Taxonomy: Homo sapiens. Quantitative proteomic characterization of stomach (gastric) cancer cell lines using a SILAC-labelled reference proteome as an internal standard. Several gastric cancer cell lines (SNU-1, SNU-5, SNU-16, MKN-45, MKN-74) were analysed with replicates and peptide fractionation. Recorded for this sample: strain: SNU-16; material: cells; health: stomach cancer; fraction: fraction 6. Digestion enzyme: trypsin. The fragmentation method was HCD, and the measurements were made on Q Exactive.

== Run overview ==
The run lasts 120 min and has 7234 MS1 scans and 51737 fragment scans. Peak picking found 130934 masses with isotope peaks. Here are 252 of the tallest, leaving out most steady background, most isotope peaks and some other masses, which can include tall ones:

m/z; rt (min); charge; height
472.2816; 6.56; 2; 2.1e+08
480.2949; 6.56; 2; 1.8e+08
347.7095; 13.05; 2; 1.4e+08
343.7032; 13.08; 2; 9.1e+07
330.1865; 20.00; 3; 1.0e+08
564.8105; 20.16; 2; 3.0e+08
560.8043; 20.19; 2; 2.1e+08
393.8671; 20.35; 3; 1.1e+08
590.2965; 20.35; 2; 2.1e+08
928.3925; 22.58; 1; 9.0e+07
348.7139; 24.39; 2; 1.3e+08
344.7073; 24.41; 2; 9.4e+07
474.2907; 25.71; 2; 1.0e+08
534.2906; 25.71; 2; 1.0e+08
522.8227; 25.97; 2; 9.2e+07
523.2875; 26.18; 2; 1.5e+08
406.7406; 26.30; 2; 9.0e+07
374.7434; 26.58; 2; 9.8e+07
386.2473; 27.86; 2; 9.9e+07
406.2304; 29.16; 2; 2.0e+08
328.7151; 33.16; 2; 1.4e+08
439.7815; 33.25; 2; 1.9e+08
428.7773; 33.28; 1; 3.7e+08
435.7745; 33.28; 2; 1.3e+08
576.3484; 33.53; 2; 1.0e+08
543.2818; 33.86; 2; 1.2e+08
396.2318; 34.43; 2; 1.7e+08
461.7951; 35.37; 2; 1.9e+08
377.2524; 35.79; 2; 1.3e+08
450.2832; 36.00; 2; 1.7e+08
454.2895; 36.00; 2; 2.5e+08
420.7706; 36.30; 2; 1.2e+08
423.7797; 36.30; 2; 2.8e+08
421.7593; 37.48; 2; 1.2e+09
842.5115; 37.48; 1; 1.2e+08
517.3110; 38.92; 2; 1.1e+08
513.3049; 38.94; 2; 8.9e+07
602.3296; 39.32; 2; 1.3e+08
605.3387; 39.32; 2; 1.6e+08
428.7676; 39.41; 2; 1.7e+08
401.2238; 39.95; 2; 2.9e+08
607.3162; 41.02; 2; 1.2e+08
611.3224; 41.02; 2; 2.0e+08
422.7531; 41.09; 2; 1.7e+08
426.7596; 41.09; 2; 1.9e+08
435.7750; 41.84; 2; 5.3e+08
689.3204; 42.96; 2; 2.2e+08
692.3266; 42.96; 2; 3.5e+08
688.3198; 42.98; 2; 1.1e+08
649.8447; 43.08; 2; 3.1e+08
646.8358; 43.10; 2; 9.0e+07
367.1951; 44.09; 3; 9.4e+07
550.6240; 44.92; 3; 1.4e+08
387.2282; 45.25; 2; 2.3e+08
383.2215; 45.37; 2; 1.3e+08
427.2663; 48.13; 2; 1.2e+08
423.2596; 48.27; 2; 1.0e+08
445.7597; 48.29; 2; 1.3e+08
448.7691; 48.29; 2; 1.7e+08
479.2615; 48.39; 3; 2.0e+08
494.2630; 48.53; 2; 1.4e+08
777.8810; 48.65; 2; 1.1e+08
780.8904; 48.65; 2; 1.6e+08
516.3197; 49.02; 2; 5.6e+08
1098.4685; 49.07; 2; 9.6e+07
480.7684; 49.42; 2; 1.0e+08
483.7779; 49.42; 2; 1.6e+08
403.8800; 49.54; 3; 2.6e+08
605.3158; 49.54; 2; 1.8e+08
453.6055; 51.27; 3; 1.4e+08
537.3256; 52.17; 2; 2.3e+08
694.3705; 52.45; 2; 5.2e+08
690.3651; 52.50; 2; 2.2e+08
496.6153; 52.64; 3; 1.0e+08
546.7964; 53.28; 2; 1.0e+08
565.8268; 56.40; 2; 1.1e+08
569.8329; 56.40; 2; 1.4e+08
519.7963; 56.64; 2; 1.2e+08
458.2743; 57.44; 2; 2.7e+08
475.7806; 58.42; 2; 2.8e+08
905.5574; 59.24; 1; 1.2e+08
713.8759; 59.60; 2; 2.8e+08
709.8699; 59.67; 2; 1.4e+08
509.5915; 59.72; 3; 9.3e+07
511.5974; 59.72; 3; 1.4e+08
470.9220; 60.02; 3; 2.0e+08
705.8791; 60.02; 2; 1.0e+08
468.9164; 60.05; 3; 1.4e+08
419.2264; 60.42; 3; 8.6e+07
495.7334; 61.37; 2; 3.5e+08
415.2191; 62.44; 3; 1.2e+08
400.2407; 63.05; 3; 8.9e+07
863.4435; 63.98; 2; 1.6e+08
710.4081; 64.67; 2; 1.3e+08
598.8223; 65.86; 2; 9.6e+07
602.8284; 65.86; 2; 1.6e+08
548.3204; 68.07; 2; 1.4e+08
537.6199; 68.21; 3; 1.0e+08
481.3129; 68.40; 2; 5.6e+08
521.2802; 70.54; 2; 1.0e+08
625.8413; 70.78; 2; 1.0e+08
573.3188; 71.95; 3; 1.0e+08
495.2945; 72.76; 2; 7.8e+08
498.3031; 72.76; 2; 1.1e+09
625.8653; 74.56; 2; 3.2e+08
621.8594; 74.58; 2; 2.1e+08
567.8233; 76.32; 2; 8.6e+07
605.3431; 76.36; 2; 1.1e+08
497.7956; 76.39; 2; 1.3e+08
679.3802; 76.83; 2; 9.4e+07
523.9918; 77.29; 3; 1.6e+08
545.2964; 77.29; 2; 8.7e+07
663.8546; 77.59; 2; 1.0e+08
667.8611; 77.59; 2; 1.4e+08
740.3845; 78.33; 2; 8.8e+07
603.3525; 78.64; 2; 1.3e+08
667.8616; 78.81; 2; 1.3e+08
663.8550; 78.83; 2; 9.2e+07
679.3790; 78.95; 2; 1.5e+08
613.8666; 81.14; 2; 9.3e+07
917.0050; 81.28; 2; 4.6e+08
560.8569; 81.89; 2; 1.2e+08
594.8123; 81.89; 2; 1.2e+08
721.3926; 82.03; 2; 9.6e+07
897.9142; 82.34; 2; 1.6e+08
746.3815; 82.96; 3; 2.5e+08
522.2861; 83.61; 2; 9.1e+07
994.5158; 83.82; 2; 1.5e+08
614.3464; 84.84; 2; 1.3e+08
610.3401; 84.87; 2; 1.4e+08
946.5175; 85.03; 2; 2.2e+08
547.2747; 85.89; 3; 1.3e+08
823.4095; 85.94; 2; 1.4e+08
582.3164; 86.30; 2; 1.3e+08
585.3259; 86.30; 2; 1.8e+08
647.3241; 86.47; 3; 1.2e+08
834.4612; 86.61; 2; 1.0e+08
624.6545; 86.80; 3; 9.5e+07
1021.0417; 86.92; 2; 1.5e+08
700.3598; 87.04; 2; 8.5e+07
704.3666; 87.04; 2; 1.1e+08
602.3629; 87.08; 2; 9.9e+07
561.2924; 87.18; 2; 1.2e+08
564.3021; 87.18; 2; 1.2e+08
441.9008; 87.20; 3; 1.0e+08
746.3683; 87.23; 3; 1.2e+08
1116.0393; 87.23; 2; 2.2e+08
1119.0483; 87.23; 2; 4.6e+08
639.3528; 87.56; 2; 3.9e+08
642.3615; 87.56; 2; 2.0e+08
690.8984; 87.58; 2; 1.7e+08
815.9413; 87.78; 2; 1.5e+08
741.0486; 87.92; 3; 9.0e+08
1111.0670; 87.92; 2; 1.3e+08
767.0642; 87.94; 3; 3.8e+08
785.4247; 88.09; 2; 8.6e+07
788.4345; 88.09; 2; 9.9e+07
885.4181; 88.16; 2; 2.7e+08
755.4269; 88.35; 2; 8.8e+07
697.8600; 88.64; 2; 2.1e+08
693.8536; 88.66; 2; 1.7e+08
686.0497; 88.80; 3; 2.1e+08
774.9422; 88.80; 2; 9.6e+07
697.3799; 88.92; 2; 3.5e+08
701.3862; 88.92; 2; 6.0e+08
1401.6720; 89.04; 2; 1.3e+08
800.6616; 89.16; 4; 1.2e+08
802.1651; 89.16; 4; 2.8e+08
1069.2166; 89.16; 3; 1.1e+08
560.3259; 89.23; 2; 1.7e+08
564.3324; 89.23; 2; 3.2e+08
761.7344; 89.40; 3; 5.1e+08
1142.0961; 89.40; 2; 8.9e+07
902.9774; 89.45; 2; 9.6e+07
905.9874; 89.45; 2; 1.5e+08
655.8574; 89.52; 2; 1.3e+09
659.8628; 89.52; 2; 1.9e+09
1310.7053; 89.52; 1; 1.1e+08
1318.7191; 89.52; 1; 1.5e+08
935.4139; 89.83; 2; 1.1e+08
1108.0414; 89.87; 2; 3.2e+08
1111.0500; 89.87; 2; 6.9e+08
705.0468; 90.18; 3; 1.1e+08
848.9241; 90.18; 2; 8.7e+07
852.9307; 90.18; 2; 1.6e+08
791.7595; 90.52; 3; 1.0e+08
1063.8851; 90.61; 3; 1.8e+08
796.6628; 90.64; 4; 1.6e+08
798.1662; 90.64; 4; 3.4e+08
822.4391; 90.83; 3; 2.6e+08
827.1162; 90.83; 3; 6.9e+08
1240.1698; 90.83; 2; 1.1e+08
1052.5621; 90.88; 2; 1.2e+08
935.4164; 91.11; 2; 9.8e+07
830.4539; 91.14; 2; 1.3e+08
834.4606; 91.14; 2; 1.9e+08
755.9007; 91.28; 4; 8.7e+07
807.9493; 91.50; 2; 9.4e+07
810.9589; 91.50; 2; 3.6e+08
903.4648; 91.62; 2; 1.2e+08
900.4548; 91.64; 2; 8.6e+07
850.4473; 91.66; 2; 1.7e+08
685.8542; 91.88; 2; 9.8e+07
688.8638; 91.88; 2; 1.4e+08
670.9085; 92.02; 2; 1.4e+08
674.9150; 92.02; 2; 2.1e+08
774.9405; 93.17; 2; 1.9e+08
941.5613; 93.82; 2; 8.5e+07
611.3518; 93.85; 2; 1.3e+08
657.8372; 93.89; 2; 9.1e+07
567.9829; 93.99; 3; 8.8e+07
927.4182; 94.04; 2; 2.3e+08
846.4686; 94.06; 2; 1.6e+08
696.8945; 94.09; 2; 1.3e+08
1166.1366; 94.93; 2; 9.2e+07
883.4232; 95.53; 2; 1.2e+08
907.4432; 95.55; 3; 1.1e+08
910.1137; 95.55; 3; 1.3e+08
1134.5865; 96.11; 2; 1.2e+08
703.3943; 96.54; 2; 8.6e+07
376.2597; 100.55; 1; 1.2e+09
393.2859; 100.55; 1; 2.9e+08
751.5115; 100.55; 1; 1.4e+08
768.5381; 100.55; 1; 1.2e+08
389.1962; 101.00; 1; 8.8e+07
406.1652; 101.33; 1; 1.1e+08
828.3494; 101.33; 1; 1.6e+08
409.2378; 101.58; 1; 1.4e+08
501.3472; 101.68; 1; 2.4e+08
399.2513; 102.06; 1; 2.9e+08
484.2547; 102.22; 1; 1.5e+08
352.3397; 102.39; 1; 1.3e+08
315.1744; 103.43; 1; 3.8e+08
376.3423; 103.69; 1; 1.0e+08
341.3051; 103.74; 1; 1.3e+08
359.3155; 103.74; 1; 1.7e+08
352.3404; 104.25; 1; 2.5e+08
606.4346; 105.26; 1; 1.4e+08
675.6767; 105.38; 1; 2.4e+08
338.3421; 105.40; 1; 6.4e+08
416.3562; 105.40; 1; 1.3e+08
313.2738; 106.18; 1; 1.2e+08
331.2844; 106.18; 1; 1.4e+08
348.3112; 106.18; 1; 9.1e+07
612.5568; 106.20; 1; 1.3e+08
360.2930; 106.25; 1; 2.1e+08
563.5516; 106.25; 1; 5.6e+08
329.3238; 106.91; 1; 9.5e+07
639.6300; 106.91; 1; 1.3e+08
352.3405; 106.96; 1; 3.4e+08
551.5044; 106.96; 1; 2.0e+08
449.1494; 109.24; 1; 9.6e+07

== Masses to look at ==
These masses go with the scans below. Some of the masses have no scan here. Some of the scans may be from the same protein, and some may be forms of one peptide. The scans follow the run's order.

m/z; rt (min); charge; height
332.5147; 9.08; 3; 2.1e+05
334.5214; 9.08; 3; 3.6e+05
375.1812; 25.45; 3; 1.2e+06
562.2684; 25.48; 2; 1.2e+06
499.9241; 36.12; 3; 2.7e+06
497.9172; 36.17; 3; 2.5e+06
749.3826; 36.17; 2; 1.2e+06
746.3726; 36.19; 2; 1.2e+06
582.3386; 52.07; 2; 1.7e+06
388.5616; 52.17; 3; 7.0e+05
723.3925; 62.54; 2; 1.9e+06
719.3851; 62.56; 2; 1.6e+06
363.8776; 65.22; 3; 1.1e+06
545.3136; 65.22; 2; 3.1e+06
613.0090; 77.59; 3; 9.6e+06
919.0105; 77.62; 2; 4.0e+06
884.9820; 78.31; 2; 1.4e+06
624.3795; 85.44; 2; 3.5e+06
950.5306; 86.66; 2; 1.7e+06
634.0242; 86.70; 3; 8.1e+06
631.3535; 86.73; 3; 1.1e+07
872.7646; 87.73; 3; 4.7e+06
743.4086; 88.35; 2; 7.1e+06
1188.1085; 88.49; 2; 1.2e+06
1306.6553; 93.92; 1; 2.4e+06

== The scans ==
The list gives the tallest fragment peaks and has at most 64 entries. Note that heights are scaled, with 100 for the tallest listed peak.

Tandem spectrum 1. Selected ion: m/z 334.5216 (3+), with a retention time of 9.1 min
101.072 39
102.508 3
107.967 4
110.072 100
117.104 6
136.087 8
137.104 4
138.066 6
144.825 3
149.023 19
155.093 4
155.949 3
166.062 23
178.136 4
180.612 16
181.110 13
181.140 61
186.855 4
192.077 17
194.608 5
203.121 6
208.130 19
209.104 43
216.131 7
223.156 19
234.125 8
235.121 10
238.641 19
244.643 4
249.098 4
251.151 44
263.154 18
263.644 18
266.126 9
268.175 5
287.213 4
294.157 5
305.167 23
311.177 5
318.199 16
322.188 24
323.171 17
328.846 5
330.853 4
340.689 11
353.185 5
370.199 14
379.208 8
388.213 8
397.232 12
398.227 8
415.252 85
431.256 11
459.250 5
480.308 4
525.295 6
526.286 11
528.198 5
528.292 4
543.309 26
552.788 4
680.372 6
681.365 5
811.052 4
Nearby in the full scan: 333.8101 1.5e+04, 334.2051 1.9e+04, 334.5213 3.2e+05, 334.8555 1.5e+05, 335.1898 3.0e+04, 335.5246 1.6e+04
Ions assigned:
Imm-Q 101.072
Imm-H 110.072
a2 181.110
y1 181.140
y3++ 208.130
b2 209.104
internal HL-CO 223.156
internal PH 235.121
internal HL 251.151
y4-NH3++ 263.644
internal HQ 266.126
b5++ 294.157
y2 318.199
b3 322.188
precursor-NH3+++ 328.846
y5++ 340.689
internal LHQ 379.208
internal HLH 388.213
y6++ 397.232
y3-NH3 398.227
y3 415.252
a4 431.256
b4 459.250
y4-NH3 526.286
y4 543.309
y5 680.372
Top hit: AHLHQPHR(+6.02)
Match confidence: 0.99
Next best: none
Source protein: Rap guanine nucleotide exchange factor 6 (RAPGEF6, Q8TEU7)

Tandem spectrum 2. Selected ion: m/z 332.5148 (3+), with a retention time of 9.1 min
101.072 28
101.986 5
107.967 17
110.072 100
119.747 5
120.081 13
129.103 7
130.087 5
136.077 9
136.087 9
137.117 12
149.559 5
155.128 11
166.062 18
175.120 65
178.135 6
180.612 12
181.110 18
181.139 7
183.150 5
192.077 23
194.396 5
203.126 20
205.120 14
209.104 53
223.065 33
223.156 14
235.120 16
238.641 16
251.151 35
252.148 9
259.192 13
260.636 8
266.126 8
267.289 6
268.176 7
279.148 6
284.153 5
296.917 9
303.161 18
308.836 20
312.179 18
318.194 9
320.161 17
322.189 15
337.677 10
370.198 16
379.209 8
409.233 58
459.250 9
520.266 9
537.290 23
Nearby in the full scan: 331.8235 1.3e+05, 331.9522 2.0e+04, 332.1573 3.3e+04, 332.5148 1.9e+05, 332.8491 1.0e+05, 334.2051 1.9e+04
Relative to scan 1, this peptide measures about 6.02 Da lighter. Shared peaks include scan 1's b2, b3 and b4. Shifted by that mass, divided by the ion's charge: that scan's y1 to 175.120, y2 to 312.179, y3 to 409.233, y3++ to 205.120, y4 to 537.290.
Ions assigned:
Imm-Q 101.072
Imm-H 110.072
y1 175.120
a2 181.110
y3++ 205.120
b2 209.104
internal HL-CO 223.156
internal PH 235.120
internal HL 251.151
y4-NH3++ 260.636
internal HQ 266.126
y7+++ 308.836
y2 312.179
b3 322.189
y5++ 337.677
internal LHQ 379.209
y3 409.233
b4 459.250
y4-NH3 520.266
y4 537.290
Top hit: AHLHQPHR
Match confidence: 0.99
Next best: none
Source protein: Rap guanine nucleotide exchange factor 6 (RAPGEF6, Q8TEU7)

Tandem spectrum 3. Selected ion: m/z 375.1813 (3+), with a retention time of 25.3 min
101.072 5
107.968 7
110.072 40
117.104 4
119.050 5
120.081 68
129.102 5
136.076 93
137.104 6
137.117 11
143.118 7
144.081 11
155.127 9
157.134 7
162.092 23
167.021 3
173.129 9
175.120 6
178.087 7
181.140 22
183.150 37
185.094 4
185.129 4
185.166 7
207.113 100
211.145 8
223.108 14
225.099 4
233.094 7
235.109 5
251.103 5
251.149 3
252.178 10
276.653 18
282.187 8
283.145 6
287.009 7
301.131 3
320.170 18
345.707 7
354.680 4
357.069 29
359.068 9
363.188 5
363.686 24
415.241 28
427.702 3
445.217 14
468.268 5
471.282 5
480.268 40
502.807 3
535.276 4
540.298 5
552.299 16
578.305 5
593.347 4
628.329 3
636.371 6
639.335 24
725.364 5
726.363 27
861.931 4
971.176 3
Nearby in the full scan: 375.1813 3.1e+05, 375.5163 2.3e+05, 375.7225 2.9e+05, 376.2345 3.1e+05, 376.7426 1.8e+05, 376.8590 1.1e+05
Ions assigned:
Imm-H 110.072
Imm-F 120.081
Imm-Y 136.076
y1 181.140
a2 207.113
internal YS-CO 223.108
internal SH 225.099
internal YS-H2O 233.094
b2 235.109
internal YS 251.103
y2 252.178
y4++ 276.653
internal HY 301.131
y5++ 320.170
y6-H2O++ 354.680
y6++ 363.686
y3 415.241
y7++ 445.217
y4-NH3 535.276
y4 552.299
y5 639.335
y6 726.363
Top hit: SFYSSHYAR(+6.02)
Match confidence: 0.99
Next best: none
Source protein: Periphilin-1 (PPHLN1, Q8NEY8)

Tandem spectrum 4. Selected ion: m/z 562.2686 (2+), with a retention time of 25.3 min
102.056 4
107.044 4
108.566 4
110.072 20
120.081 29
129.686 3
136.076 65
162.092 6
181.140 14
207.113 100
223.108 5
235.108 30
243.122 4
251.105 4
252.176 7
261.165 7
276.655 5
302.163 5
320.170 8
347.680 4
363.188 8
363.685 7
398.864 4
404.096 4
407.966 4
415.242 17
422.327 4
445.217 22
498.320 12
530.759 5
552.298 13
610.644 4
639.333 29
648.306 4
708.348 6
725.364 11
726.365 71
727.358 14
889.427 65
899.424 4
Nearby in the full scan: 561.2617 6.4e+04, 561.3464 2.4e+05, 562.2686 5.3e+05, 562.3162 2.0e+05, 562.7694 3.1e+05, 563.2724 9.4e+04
Same neutral mass as scan 3, at another charge and at about the same time. Shared peaks include that scan's y3, y4, y4++, y5, y5++, y6, y6++ and y7++.
Ions assigned:
Imm-H 110.072
Imm-F 120.081
Imm-Y 136.076
y1 181.140
a2 207.113
internal YS-CO 223.108
b2 235.108
internal YS 251.105
y2 252.176
y4++ 276.655
y5++ 320.170
y6++ 363.685
y3 415.242
y7++ 445.217
y4 552.298
y5 639.333
y6-H2O 708.348
y6 726.365
y7 889.427
Top hit: SFYSSHYAR(+6.02)
Match confidence: 0.99
Next best: none
Source protein: Periphilin-1 (PPHLN1, Q8NEY8)

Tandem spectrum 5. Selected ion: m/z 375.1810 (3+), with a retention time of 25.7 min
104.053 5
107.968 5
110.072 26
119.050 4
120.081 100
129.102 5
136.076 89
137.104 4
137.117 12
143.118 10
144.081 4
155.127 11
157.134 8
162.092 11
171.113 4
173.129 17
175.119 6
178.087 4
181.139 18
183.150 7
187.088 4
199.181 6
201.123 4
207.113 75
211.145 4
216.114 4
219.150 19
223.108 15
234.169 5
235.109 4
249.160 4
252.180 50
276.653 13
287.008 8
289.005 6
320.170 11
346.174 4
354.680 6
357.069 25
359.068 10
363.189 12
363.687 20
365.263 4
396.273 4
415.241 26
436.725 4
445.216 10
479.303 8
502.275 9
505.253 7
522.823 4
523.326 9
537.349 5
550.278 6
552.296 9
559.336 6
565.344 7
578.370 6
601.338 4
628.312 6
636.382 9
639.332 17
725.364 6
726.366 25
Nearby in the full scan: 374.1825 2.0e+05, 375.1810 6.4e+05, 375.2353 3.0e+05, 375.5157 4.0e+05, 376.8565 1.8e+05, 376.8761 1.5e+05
Same precursor as scan 3 and at about the same time. Recurring here: scan 3's y3, y4, y4++, y5, y5++, y6, y6++ and y7++.
Ions assigned:
Imm-H 110.072
Imm-F 120.081
Imm-Y 136.076
y1 181.139
a2 207.113
b2 235.109
y2 252.180
y4++ 276.653
y5++ 320.170
y6-H2O++ 354.680
y6++ 363.687
y3 415.241
y7++ 445.216
y4 552.296
y5 639.332
y6 726.366
Top hit: SFYSSHYAR(+6.02)
Match confidence: 0.99
Next best: none
Source protein: Periphilin-1 (PPHLN1, Q8NEY8)

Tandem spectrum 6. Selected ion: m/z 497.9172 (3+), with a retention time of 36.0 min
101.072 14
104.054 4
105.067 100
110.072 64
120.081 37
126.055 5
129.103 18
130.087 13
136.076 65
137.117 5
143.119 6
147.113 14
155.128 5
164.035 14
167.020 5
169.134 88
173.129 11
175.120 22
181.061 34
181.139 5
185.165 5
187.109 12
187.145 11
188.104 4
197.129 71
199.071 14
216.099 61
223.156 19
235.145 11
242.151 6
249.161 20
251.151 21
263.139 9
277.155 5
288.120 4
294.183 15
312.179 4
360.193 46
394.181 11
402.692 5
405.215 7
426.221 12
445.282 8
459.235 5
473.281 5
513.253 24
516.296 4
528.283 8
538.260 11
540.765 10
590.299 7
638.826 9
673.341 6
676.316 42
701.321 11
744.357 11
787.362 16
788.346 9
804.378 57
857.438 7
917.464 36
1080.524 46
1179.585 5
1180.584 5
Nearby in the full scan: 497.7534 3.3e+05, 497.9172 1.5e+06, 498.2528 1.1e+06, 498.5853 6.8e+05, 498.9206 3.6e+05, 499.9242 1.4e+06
Ions assigned:
Imm-Q 101.072
Imm-H 110.072
Imm-Y 136.076
internal PV-CO 169.134
y1 175.120
a2 188.104
internal PV 197.129
b2-NH3 199.071
b2 216.099
internal VY-CO 235.145
internal IQ 242.151
internal YI-CO 249.161
internal VY 263.139
internal YI 277.155
y2 312.179
internal PVY 360.193
y6-NH3++ 394.181
y6++ 402.692
internal YIQ 405.215
y3 426.221
y7++ 459.235
internal PVYI 473.281
y4 513.253
y8++ 540.765
y9++ 590.299
y10++ 638.826
y5 676.316
y6 804.378
y7 917.464
y8 1080.524
y9 1179.585
y9 13C 1180.584
Top hit: SQPVYIQYSNHR
Match confidence: 0.99
Next best: none
Source protein: Polypyrimidine tract-binding protein 3 (PTBP3, O95758)
Probably co-isolated: HLTDAYFK, charge 2, m/z 497.75; its peaks: y1 147.113, b2 251.151, y2 294.183, y4 528.283, b5 538.260, y6 744.357, y7 857.438

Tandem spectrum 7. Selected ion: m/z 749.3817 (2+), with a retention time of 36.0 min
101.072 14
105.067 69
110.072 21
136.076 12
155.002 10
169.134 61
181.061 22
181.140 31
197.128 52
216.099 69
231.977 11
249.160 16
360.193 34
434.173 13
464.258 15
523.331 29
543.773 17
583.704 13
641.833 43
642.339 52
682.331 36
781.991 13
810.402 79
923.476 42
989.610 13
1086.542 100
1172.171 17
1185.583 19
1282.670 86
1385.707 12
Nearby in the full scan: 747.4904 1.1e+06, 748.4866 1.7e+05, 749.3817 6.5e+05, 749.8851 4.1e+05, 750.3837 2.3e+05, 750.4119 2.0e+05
Relative to scan 6, the neutral mass is about 6.02 Da heavier. Shared peaks include scan 6's b2. Moved by the same mass: scan 6's y1 to 181.140, y5 to 682.331, y6 to 810.402, y7 to 923.476, y8 to 1086.542.
Ions assigned:
Imm-Q 101.072
Imm-H 110.072
Imm-Y 136.076
internal PV-CO 169.134
y1 181.140
internal PV 197.128
b2 216.099
internal PVY 360.193
y8++ 543.773
y10++ 641.833
y10++ 13C 642.339
y5 682.331
y6 810.402
y7 923.476
y8 1086.542
y10 1282.670
Top hit: SQPVYIQYSNHR(+6.02)
Match confidence: 0.99
Next best: none
Source protein: Polypyrimidine tract-binding protein 3 (PTBP3, O95758)

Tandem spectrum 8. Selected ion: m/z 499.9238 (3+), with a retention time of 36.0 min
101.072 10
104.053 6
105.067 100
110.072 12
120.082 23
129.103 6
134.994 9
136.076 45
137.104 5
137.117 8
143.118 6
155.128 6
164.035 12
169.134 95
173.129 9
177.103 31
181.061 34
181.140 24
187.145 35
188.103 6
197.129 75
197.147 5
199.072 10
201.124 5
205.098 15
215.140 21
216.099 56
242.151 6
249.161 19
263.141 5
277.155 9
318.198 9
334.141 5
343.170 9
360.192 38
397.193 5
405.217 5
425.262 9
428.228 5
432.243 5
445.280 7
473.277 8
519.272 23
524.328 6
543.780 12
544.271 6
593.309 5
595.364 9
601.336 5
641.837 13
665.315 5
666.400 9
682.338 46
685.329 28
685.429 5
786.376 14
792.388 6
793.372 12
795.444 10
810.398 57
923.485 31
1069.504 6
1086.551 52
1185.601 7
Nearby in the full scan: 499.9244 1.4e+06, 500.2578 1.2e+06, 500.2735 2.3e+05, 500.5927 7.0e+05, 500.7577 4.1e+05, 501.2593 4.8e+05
Same neutral mass as scan 7, in a different charge state and at about the same time. The peaks in common include that scan's b2, y1, y5, y6, y7, y8, y8++ and y10++.
Ions assigned:
Imm-Q 101.072
Imm-H 110.072
Imm-Y 136.076
y1 181.140
a2 188.103
b2-NH3 199.072
b2 216.099
y2 318.198
internal PVY 360.192
y6-NH3++ 397.193
internal YIQ 405.217
y10+++ 428.228
y3 432.243
internal PVYI 473.277
y4 519.272
y8++ 543.780
y9++ 593.309
internal PVYIQ 601.336
y10++ 641.837
y5-NH3 665.315
y5 682.338
y6-H2O 792.388
y6-NH3 793.372
y6 810.398
y7 923.485
y8-NH3 1069.504
y8 1086.551
y9 1185.601
Top hit: SQPVYIQYSNHR(+6.02)
Match confidence: 0.99
Next best: none
Source protein: Polypyrimidine tract-binding protein 3 (PTBP3, O95758)

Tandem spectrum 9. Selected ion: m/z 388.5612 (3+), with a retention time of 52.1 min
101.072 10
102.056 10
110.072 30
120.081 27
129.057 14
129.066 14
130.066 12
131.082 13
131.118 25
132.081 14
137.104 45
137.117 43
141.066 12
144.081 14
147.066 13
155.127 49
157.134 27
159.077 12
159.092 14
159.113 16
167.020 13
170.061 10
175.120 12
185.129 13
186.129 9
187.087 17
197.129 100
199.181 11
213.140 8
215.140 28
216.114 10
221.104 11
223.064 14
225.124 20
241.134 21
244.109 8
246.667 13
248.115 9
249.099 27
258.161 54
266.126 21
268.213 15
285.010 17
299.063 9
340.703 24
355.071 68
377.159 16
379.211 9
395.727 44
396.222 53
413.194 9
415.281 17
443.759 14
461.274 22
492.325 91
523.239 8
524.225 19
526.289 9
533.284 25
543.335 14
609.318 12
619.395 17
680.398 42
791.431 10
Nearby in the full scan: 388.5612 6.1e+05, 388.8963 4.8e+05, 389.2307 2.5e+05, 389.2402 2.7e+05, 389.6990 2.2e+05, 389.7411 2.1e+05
Ions assigned:
Imm-Q 101.072
a1 102.056
Imm-H 110.072
Imm-F 120.081
y1-H2O 137.117
y1 155.127
a2 215.140
b2-H2O 225.124
y2 268.213
y5++ 340.703
internal LQH 379.211
y6-NH3++ 396.222
internal HQF 413.194
y3 415.281
y7++ 461.274
y4 543.335
y5 680.398
y6-NH3 791.431
Top hit: ELLQHQFLK(+8.01)
Match confidence: 0.99
Next best: none
Source protein: Serine/threonine-protein kinase PAK 1 (PAK1, Q13153)

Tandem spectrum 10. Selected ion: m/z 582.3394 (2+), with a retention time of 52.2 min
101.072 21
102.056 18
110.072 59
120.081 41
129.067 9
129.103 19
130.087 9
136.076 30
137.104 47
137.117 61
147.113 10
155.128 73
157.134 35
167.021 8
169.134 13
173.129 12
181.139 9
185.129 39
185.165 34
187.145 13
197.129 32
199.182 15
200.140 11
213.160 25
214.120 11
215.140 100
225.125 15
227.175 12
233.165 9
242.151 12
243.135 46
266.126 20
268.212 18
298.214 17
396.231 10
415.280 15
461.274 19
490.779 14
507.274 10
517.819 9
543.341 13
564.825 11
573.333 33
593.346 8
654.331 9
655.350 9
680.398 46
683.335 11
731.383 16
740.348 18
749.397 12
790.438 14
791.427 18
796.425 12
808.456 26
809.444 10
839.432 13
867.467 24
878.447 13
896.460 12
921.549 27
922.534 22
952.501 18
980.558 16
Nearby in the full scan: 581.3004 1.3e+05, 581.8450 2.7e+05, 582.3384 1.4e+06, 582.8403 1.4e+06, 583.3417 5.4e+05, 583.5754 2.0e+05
The same neutral mass as scan 9, in a different charge state and at about the same time. Recurring here: scan 9's y1, y2, y3, y4, y5 and y7++.
Ions assigned:
Imm-Q 101.072
a1 102.056
Imm-H 110.072
Imm-F 120.081
y1-H2O 137.117
y1 155.128
internal LL-CO 199.182
a2 215.140
b2-H2O 225.125
internal LL 227.175
internal LQ 242.151
b2 243.135
internal QH 266.126
y2 268.212
y3 415.280
y7++ 461.274
y8++ 517.819
y4 543.341
precursor-H2O++ 573.333
y5 680.398
b6-H2O 731.383
b6 749.397
y6-NH3 791.427
y6 808.456
b7-H2O 878.447
b7 896.460
y7 921.549
Top hit: ELLQHQFLK(+8.01)
Match confidence: 0.99
Next best: none
Source protein: Serine/threonine-protein kinase PAK 1 (PAK1, Q13153)

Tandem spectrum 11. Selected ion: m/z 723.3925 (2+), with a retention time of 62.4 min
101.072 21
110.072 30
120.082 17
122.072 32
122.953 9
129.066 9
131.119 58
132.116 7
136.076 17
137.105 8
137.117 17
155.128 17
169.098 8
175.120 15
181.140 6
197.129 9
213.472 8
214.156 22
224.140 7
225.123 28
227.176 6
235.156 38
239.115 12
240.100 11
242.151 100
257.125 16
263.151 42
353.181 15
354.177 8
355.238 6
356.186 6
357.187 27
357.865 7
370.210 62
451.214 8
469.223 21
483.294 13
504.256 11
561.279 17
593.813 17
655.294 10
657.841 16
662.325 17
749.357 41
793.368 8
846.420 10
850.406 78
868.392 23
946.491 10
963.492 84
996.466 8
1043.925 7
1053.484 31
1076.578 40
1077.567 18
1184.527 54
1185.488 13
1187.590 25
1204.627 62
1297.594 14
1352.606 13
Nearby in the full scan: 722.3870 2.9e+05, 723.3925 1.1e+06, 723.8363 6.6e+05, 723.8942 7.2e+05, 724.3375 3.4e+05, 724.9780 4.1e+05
Ions assigned:
Imm-Q 101.072
Imm-F 120.082
y1-H2O 137.117
y1 155.128
a2 214.156
b2-H2O 224.140
b2-NH3 225.123
internal IL 227.176
b2 242.151
internal QQ 257.125
b3-NH3 353.181
internal QIL 355.238
y3 357.187
b3 370.210
b4 483.294
y4 504.256
y5 561.279
y11-H2O++ 593.813
y12-H2O++ 657.841
y6 662.325
y7 749.357
y8 850.406
y9 963.492
y10 1076.578
y11 1204.627
Top hit: IQQILTSTGFSDK(+8.01)
Match confidence: 0.99
Next best: none
Source protein: Dimethyladenosine transferase (DIMT1, Q9UNQ2)

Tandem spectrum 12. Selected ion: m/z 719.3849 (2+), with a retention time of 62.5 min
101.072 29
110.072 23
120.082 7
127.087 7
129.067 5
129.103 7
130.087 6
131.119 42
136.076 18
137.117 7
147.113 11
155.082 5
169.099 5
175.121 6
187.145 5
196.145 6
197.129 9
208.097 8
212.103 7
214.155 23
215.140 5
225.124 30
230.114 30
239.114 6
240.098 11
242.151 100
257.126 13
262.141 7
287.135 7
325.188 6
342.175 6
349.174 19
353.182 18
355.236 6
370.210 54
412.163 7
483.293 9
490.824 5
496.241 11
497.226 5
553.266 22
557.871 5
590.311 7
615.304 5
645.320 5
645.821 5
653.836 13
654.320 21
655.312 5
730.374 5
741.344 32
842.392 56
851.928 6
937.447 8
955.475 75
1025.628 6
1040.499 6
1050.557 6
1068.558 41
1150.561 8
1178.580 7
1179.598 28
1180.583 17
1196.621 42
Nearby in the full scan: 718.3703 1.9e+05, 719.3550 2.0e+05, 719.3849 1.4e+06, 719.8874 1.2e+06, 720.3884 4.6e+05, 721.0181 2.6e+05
Against scan 11, the neutral mass is about 8.02 Da lighter. Recurring here: that scan's b2, b3 and b4. Moved by the same mass: scan 11's y1 to 147.113, y3 to 349.174, y4 to 496.241, y5 to 553.266, y7 to 741.344.
Ions assigned:
Imm-Q 101.072
Imm-F 120.082
y1-H2O 129.103
y1-NH3 130.087
y1 147.113
internal LT-CO 187.145
internal LT-H2O 197.129
a2 214.155
internal LT 215.140
b2-NH3 225.124
b2 242.151
internal QQ 257.126
y2 262.141
y3 349.174
b3-NH3 353.182
internal QIL 355.236
b3 370.210
b4 483.293
y4 496.241
y5 553.266
y12-H2O++ 653.836
y7 741.344
y8 842.392
y9 955.475
y10-H2O 1050.557
y10 1068.558
y11-NH3 1179.598
y11 1196.621
Top hit: IQQILTSTGFSDK
Match confidence: 0.99
Next best: none
Source protein: Dimethyladenosine transferase (DIMT1, Q9UNQ2)

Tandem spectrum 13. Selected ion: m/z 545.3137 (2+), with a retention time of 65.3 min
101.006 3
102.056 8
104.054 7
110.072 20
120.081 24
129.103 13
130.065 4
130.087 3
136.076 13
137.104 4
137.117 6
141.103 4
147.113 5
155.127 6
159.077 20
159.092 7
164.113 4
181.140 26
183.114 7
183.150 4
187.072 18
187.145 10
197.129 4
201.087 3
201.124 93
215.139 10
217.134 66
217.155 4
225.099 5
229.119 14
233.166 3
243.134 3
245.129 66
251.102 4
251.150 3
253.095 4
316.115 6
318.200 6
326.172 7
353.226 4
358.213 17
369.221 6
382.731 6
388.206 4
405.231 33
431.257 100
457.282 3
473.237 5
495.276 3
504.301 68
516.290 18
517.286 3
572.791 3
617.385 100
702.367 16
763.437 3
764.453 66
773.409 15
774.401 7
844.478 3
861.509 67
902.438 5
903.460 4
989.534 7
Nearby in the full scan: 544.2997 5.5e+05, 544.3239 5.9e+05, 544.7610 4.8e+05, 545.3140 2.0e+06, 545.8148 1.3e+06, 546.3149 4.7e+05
Ions assigned:
Imm-H 110.072
Imm-F 120.081
y1-NH3 164.113
y1 181.140
a2 201.124
internal PF-CO 217.134
internal SH 225.099
b2 229.119
internal PF 245.129
y2 318.200
b3 326.172
internal LPF 358.213
y6++ 382.731
y3-NH3 388.206
y3 405.231
y7++ 431.257
internal PFIV 457.282
b4 473.237
y4 504.301
y5 617.385
y6 764.453
y7-NH3 844.478
y7 861.509
Top hit: DLPFIVSHR(+6.02)
Match confidence: 0.99
Next best: none
Source protein: Tripeptidyl-peptidase 2 (TPP2, P29144)

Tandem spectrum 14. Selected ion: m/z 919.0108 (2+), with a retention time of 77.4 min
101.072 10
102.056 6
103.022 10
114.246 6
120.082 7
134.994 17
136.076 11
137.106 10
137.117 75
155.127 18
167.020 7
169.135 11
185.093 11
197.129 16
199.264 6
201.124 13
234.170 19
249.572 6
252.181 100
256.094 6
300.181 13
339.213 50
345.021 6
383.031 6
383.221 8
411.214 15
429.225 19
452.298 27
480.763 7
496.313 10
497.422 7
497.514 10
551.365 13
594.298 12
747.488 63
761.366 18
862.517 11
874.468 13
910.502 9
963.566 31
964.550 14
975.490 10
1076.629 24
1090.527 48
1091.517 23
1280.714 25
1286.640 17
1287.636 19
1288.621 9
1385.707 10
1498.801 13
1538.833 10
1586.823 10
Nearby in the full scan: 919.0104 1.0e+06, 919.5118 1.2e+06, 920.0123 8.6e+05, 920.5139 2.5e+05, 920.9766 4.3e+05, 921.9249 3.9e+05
Ions assigned:
Imm-Q 101.072
Imm-E 102.056
Imm-F 120.082
Imm-Y 136.076
y1-H2O 137.117
y1 155.127
internal PV-CO 169.135
internal SP 185.093
internal PV 197.129
internal LS 201.124
y2-H2O 234.170
y2 252.181
b2 300.181
y3 339.213
b3-H2O 411.214
b3 429.225
y4 452.298
internal PVVLS 496.313
y5 551.365
b10++ 594.298
y7 747.488
b6 761.366
y8 862.517
b7 874.468
precursor-NH3++ 910.502
y9 963.566
b8 975.490
y10 1076.629
b9 1090.527
y12 1280.714
b11 1286.640
b11 13C 1287.636
b12 1385.707
b13 1498.801
Top hit: K(+8.01)YEQGFITDPVVLSPK(+8.01)
Match confidence: 0.99
Next best: none
Source protein: Inosine-5'-monophosphate dehydrogenase 2 (IMPDH2, P12268)

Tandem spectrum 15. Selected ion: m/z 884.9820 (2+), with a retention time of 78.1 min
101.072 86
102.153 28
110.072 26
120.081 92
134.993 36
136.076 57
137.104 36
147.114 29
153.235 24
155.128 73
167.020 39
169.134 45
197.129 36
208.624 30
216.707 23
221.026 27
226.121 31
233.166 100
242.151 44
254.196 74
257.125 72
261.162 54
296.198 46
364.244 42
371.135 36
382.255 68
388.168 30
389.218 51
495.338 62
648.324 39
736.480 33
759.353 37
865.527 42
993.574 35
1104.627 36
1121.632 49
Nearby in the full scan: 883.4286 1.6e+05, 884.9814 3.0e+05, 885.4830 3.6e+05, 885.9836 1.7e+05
Ions assigned:
Imm-Q 101.072
Imm-F 120.081
y1 155.128
a2 233.166
internal LQ 242.151
y2 254.196
internal QQ 257.125
b2 261.162
y3-H2O 364.244
y3 382.255
internal QQM 388.168
b3 389.218
y4 495.338
b5 648.324
y6 736.480
b6-NH3 759.353
y7 865.527
y8 993.574
y9-NH3 1104.627
y9 1121.632
Top hit: FLQQMQQEQIIQVK(+8.01)
Match confidence: 0.99
Next best: none
Source protein: Eukaryotic translation initiation factor 2D (EIF2D, P41214)

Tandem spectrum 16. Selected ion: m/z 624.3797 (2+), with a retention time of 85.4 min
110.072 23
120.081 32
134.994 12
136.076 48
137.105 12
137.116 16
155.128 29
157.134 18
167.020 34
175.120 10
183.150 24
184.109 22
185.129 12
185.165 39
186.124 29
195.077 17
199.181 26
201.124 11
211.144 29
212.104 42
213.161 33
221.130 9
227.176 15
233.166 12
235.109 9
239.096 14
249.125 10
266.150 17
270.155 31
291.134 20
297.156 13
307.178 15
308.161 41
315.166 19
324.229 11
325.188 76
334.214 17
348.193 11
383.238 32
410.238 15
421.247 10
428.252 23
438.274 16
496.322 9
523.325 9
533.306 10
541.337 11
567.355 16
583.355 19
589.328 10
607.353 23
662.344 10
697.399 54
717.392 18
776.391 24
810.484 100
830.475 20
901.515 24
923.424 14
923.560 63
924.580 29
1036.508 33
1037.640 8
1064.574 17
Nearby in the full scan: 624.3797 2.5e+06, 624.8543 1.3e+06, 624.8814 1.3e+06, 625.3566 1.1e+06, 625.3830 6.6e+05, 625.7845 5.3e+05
Ions assigned:
y1-H2O 137.116
y1 155.128
internal PL-CO 183.150
a2 184.109
b2-NH3 195.077
internal LI-CO 199.181
internal SI 201.124
internal PL 211.144
b2 212.104
internal LI 227.176
y2 270.155
internal INS-H2O 297.156
b3-H2O 307.178
b3-NH3 308.161
internal INS 315.166
internal PLI 324.229
b3 325.188
y3 383.238
b4-NH3 421.247
internal IINS 428.252
b4 438.274
y4 496.322
y10++ 567.355
y5 583.355
y6 697.399
y7 810.484
y8 923.560
Top hit: NPLIINSIIDK(+8.01)
Match confidence: 0.99
Next best: none
Source protein: Dimethyladenosine transferase (DIMT1, Q9UNQ2)

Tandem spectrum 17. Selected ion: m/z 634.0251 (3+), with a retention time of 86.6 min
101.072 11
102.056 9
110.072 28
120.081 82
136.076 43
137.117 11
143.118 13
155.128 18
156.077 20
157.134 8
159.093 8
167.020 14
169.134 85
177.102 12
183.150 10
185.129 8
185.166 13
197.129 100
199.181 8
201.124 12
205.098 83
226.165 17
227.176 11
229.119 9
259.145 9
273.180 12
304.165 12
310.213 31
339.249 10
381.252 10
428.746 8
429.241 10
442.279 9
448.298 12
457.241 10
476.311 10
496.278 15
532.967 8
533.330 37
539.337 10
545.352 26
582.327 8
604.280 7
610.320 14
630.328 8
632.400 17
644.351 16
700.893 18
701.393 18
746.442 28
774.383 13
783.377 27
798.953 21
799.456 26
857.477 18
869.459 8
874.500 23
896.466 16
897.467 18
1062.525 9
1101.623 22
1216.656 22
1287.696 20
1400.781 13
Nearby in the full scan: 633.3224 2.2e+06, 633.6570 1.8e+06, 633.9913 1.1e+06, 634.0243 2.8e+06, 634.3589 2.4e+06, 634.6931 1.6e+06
Ions assigned:
Imm-Q 101.072
Imm-H 110.072
Imm-F 120.081
y1-H2O 137.117
y1 155.128
internal IA-CO 157.134
internal VP-CO 169.134
a2 177.102
internal IA 185.129
internal VP 197.129
b2 205.098
y2 226.165
b3 304.165
internal PVI 310.213
y3 339.249
internal PVIA 381.252
y8-NH3++ 429.241
y4 476.311
internal PVIAD 496.278
y5 533.330
y6 632.400
y13++ 644.351
y14++ 700.893
y14++ 13C 701.393
y7 746.442
y16++ 798.953
y16++ 13C 799.456
y8-NH3 857.477
y8 874.500
y11 1101.623
y12 1216.656
y13 1287.696
y14 1400.781
Top hit: FGVPVIADGGIQNVGHIAK(+8.01)
Match confidence: 0.99
Next best: none
Source protein: Inosine-5'-monophosphate dehydrogenase 2 (IMPDH2, P12268)

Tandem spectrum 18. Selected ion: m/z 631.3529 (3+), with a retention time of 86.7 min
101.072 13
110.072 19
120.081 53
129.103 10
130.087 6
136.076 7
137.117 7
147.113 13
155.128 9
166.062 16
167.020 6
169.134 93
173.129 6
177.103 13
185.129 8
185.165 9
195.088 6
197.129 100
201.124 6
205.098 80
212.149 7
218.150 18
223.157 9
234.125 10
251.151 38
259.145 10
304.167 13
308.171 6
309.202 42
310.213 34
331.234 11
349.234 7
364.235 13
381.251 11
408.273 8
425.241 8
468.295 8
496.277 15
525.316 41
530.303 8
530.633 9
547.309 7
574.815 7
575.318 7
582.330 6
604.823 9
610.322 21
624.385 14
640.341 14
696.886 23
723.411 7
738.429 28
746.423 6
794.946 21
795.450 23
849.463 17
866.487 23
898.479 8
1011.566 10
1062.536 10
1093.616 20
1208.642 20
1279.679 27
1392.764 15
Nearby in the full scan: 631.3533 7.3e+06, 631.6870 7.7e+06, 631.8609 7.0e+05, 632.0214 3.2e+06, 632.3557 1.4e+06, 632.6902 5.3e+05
Against scan 17, this peptide measures about 8.02 Da lighter. Recurring here: scan 17's b2 and b3. Moved by the same mass: scan 17's y1 to 147.113, y2 to 218.150, y3 to 331.234, y4 to 468.295, y5 to 525.316.
Ions assigned:
Imm-Q 101.072
Imm-H 110.072
Imm-F 120.081
y1-H2O 129.103
y1-NH3 130.087
y1 147.113
internal VP-CO 169.134
a2 177.103
internal IA 185.129
internal GH 195.088
internal VP 197.129
y2-NH3 201.124
b2 205.098
y2 218.150
internal HI-CO 223.157
internal HI 251.151
b3 304.167
internal GHI 308.171
internal PVI 310.213
y3 331.234
internal PVIA 381.251
y4 468.295
internal PVIAD 496.277
y5 525.316
y16+++ 530.303
y16+++ 13C 530.633
y11++ 547.309
y18+++ 582.330
y12++ 604.823
y6 624.385
y13++ 640.341
y14++ 696.886
y7 738.429
y15++ 746.423
y16++ 794.946
y16++ 13C 795.450
y8-NH3 849.463
y8 866.487
y11 1093.616
y12 1208.642
y13 1279.679
y14 1392.764
Top hit: FGVPVIADGGIQNVGHIAK
Match confidence: 0.99
Next best: none
Source protein: Inosine-5'-monophosphate dehydrogenase 2 (IMPDH2, P12268)

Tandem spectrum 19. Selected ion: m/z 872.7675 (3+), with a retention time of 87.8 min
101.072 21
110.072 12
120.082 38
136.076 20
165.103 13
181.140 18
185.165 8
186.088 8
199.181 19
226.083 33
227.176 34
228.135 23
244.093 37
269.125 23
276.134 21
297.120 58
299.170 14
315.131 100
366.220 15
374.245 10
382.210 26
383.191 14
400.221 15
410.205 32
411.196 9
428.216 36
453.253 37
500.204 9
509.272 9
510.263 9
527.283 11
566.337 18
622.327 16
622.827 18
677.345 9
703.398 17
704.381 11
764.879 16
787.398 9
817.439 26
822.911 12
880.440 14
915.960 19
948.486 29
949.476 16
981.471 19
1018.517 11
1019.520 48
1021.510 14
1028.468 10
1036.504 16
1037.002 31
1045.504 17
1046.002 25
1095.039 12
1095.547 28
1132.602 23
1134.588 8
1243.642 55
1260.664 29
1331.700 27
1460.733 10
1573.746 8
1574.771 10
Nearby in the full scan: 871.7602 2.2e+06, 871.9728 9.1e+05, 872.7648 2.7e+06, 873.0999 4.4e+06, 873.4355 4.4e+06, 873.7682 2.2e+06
Ions assigned:
Imm-Q 101.072
Imm-H 110.072
y1 181.140
internal NA 186.088
b2-H2O 226.083
internal VQ 228.135
b2 244.093
b3-H2O 297.120
internal NAL 299.170
b3 315.131
y3 366.220
y7-H2O++ 400.221
b4-H2O 410.205
b4 428.216
y4 453.253
b5-H2O 509.272
y9++ 510.263
b5 527.283
y5 566.337
y11-NH3++ 622.327
y11-NH3++ 13C 622.827
y6 703.398
y14++ 787.398
y7 817.439
y16++ 880.440
y17++ 915.960
y8 948.486
y18++ 981.471
y9 1019.520
y19-H2O++ 1036.504
y19-H2O++ 13C 1037.002
y19++ 1045.504
y19++ 13C 1046.002
y20++ 1095.039
y20++ 13C 1095.547
y10 1132.602
y11-NH3 1243.642
y11 1260.664
y12 1331.700
Top hit: ENALVQMADANQAQLAMNHLSGQR(+6.02)
Match confidence: 0.99
Next best: none
Source protein: Polypyrimidine tract-binding protein 3 (PTBP3, O95758)

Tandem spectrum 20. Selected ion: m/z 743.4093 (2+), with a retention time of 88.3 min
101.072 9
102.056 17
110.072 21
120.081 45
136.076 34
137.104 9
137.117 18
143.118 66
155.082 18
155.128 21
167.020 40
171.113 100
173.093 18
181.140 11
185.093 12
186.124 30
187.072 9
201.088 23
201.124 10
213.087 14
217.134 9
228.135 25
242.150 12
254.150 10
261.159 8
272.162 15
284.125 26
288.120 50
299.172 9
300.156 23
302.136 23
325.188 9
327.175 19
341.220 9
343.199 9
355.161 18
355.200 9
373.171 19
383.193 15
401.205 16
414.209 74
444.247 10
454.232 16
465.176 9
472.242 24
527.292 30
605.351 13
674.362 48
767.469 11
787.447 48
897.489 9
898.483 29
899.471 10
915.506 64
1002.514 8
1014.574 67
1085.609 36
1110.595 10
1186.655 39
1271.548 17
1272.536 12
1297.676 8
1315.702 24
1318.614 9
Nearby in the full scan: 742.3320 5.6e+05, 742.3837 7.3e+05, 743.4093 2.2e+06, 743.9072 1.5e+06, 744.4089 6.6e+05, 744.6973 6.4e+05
Ions assigned:
Imm-Q 101.072
Imm-E 102.056
Imm-F 120.081
y1-H2O 137.117
a2 143.118
internal TA-H2O 155.082
y1 155.128
b2 171.113
internal TA 173.093
internal AE 201.088
internal IS 201.124
internal VQ 228.135
internal QL 242.150
internal LF 261.159
a3 272.162
internal AET-H2O 284.125
internal AVQ 299.172
b3 300.156
internal AET 302.136
y3 327.175
internal VQL 341.220
internal AETA 373.171
b4-H2O 383.193
b4 401.205
y4 414.209
a5 444.247
b5-H2O 454.232
b5 472.242
y5 527.292
y6 674.362
y7 787.447
y8-H2O 897.489
y8-NH3 898.483
y8 915.506
y9 1014.574
y10 1085.609
y11 1186.655
y12 1315.702
Top hit: VAETAVQLFISGDK(+8.01)
Match confidence: 0.99
Next best: none
Source protein: Eukaryotic peptide chain release factor subunit 1 (ETF1, P62495)

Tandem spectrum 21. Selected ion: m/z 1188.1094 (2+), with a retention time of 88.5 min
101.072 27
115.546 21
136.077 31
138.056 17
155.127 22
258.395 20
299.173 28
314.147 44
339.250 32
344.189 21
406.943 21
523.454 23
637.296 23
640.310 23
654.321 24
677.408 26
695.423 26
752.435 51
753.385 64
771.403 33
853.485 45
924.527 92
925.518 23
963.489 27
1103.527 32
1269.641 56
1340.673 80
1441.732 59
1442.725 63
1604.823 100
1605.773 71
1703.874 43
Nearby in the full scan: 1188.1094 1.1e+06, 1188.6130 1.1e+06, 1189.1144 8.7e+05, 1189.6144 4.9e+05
Ions assigned:
Imm-Q 101.072
Imm-Y 136.077
y1 155.127
b3 299.173
internal GQGA 314.147
y3 339.250
b8-H2O 654.321
y6-H2O 677.408
y6 695.423
y7 752.435
b9-H2O 753.385
b9 771.403
y8 853.485
y9 924.527
y12 1269.641
y13 1340.673
y14 1441.732
y14 13C 1442.725
y15 1604.823
b17-H2O 1605.773
y16 1703.874
Top hit: IGQGASGTVYTAMDVATGQEVAIK(+8.01)
Match confidence: 0.99
Next best: none
Source protein: Serine/threonine-protein kinase PAK 1 (PAK1, Q13153)

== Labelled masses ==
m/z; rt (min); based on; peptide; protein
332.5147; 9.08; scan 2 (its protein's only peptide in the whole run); AHLHQPHR; RAPGEF6 (rests on one peptide)
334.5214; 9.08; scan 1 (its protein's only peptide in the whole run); AHLHQPHR(+6.02); RAPGEF6 (rests on one peptide)
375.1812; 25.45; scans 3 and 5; SFYSSHYAR(+6.02); PPHLN1
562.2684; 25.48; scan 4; SFYSSHYAR(+6.02); PPHLN1
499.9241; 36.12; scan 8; SQPVYIQYSNHR(+6.02); PTBP3
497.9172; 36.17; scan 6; SQPVYIQYSNHR; PTBP3
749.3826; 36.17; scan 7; SQPVYIQYSNHR(+6.02); PTBP3
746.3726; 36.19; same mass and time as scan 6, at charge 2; SQPVYIQYSNHR; PTBP3
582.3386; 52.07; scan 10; ELLQHQFLK(+8.01); PAK1
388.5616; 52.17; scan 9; ELLQHQFLK(+8.01); PAK1
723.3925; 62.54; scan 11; IQQILTSTGFSDK(+8.01); DIMT1
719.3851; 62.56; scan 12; IQQILTSTGFSDK; DIMT1
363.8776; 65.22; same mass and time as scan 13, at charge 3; DLPFIVSHR(+6.02); TPP2
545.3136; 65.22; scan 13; DLPFIVSHR(+6.02); TPP2
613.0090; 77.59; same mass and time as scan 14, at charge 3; K(+8.01)YEQGFITDPVVLSPK(+8.01); IMPDH2
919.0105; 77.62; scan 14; K(+8.01)YEQGFITDPVVLSPK(+8.01); IMPDH2
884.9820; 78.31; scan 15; FLQQMQQEQIIQVK(+8.01); EIF2D
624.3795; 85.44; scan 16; NPLIINSIIDK(+8.01); DIMT1
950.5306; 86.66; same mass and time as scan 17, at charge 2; FGVPVIADGGIQNVGHIAK(+8.01); IMPDH2
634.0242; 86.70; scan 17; FGVPVIADGGIQNVGHIAK(+8.01); IMPDH2
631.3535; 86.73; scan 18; FGVPVIADGGIQNVGHIAK; IMPDH2
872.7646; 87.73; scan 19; ENALVQMADANQAQLAMNHLSGQR(+6.02); PTBP3
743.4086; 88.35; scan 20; VAETAVQLFISGDK(+8.01); ETF1
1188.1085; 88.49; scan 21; IGQGASGTVYTAMDVATGQEVAIK(+8.01); PAK1
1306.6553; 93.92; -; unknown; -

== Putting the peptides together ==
- Scans 6, 7, 8 and 19: 2 peptides of Polypyrimidine tract-binding protein 3 (PTBP3, O95758). These scans cover residues 123-134 and 396-419 of its 552 residues.
- Scans 9, 10 and 21: 2 peptides of Serine/threonine-protein kinase PAK 1 (PAK1, Q13153). These scans cover residues 276-299 and 514-522 of its 545 residues.
- Scans 11, 12 and 16: 2 peptides of Dimethyladenosine transferase (DIMT1, Q9UNQ2). These scans cover residues 41-51 and 276-288 of its 313 residues.
- Scans 14, 17 and 18: 2 peptides of Inosine-5'-monophosphate dehydrogenase 2 (IMPDH2, P12268). These scans cover residues 109-124 and 357-375 of its 514 residues.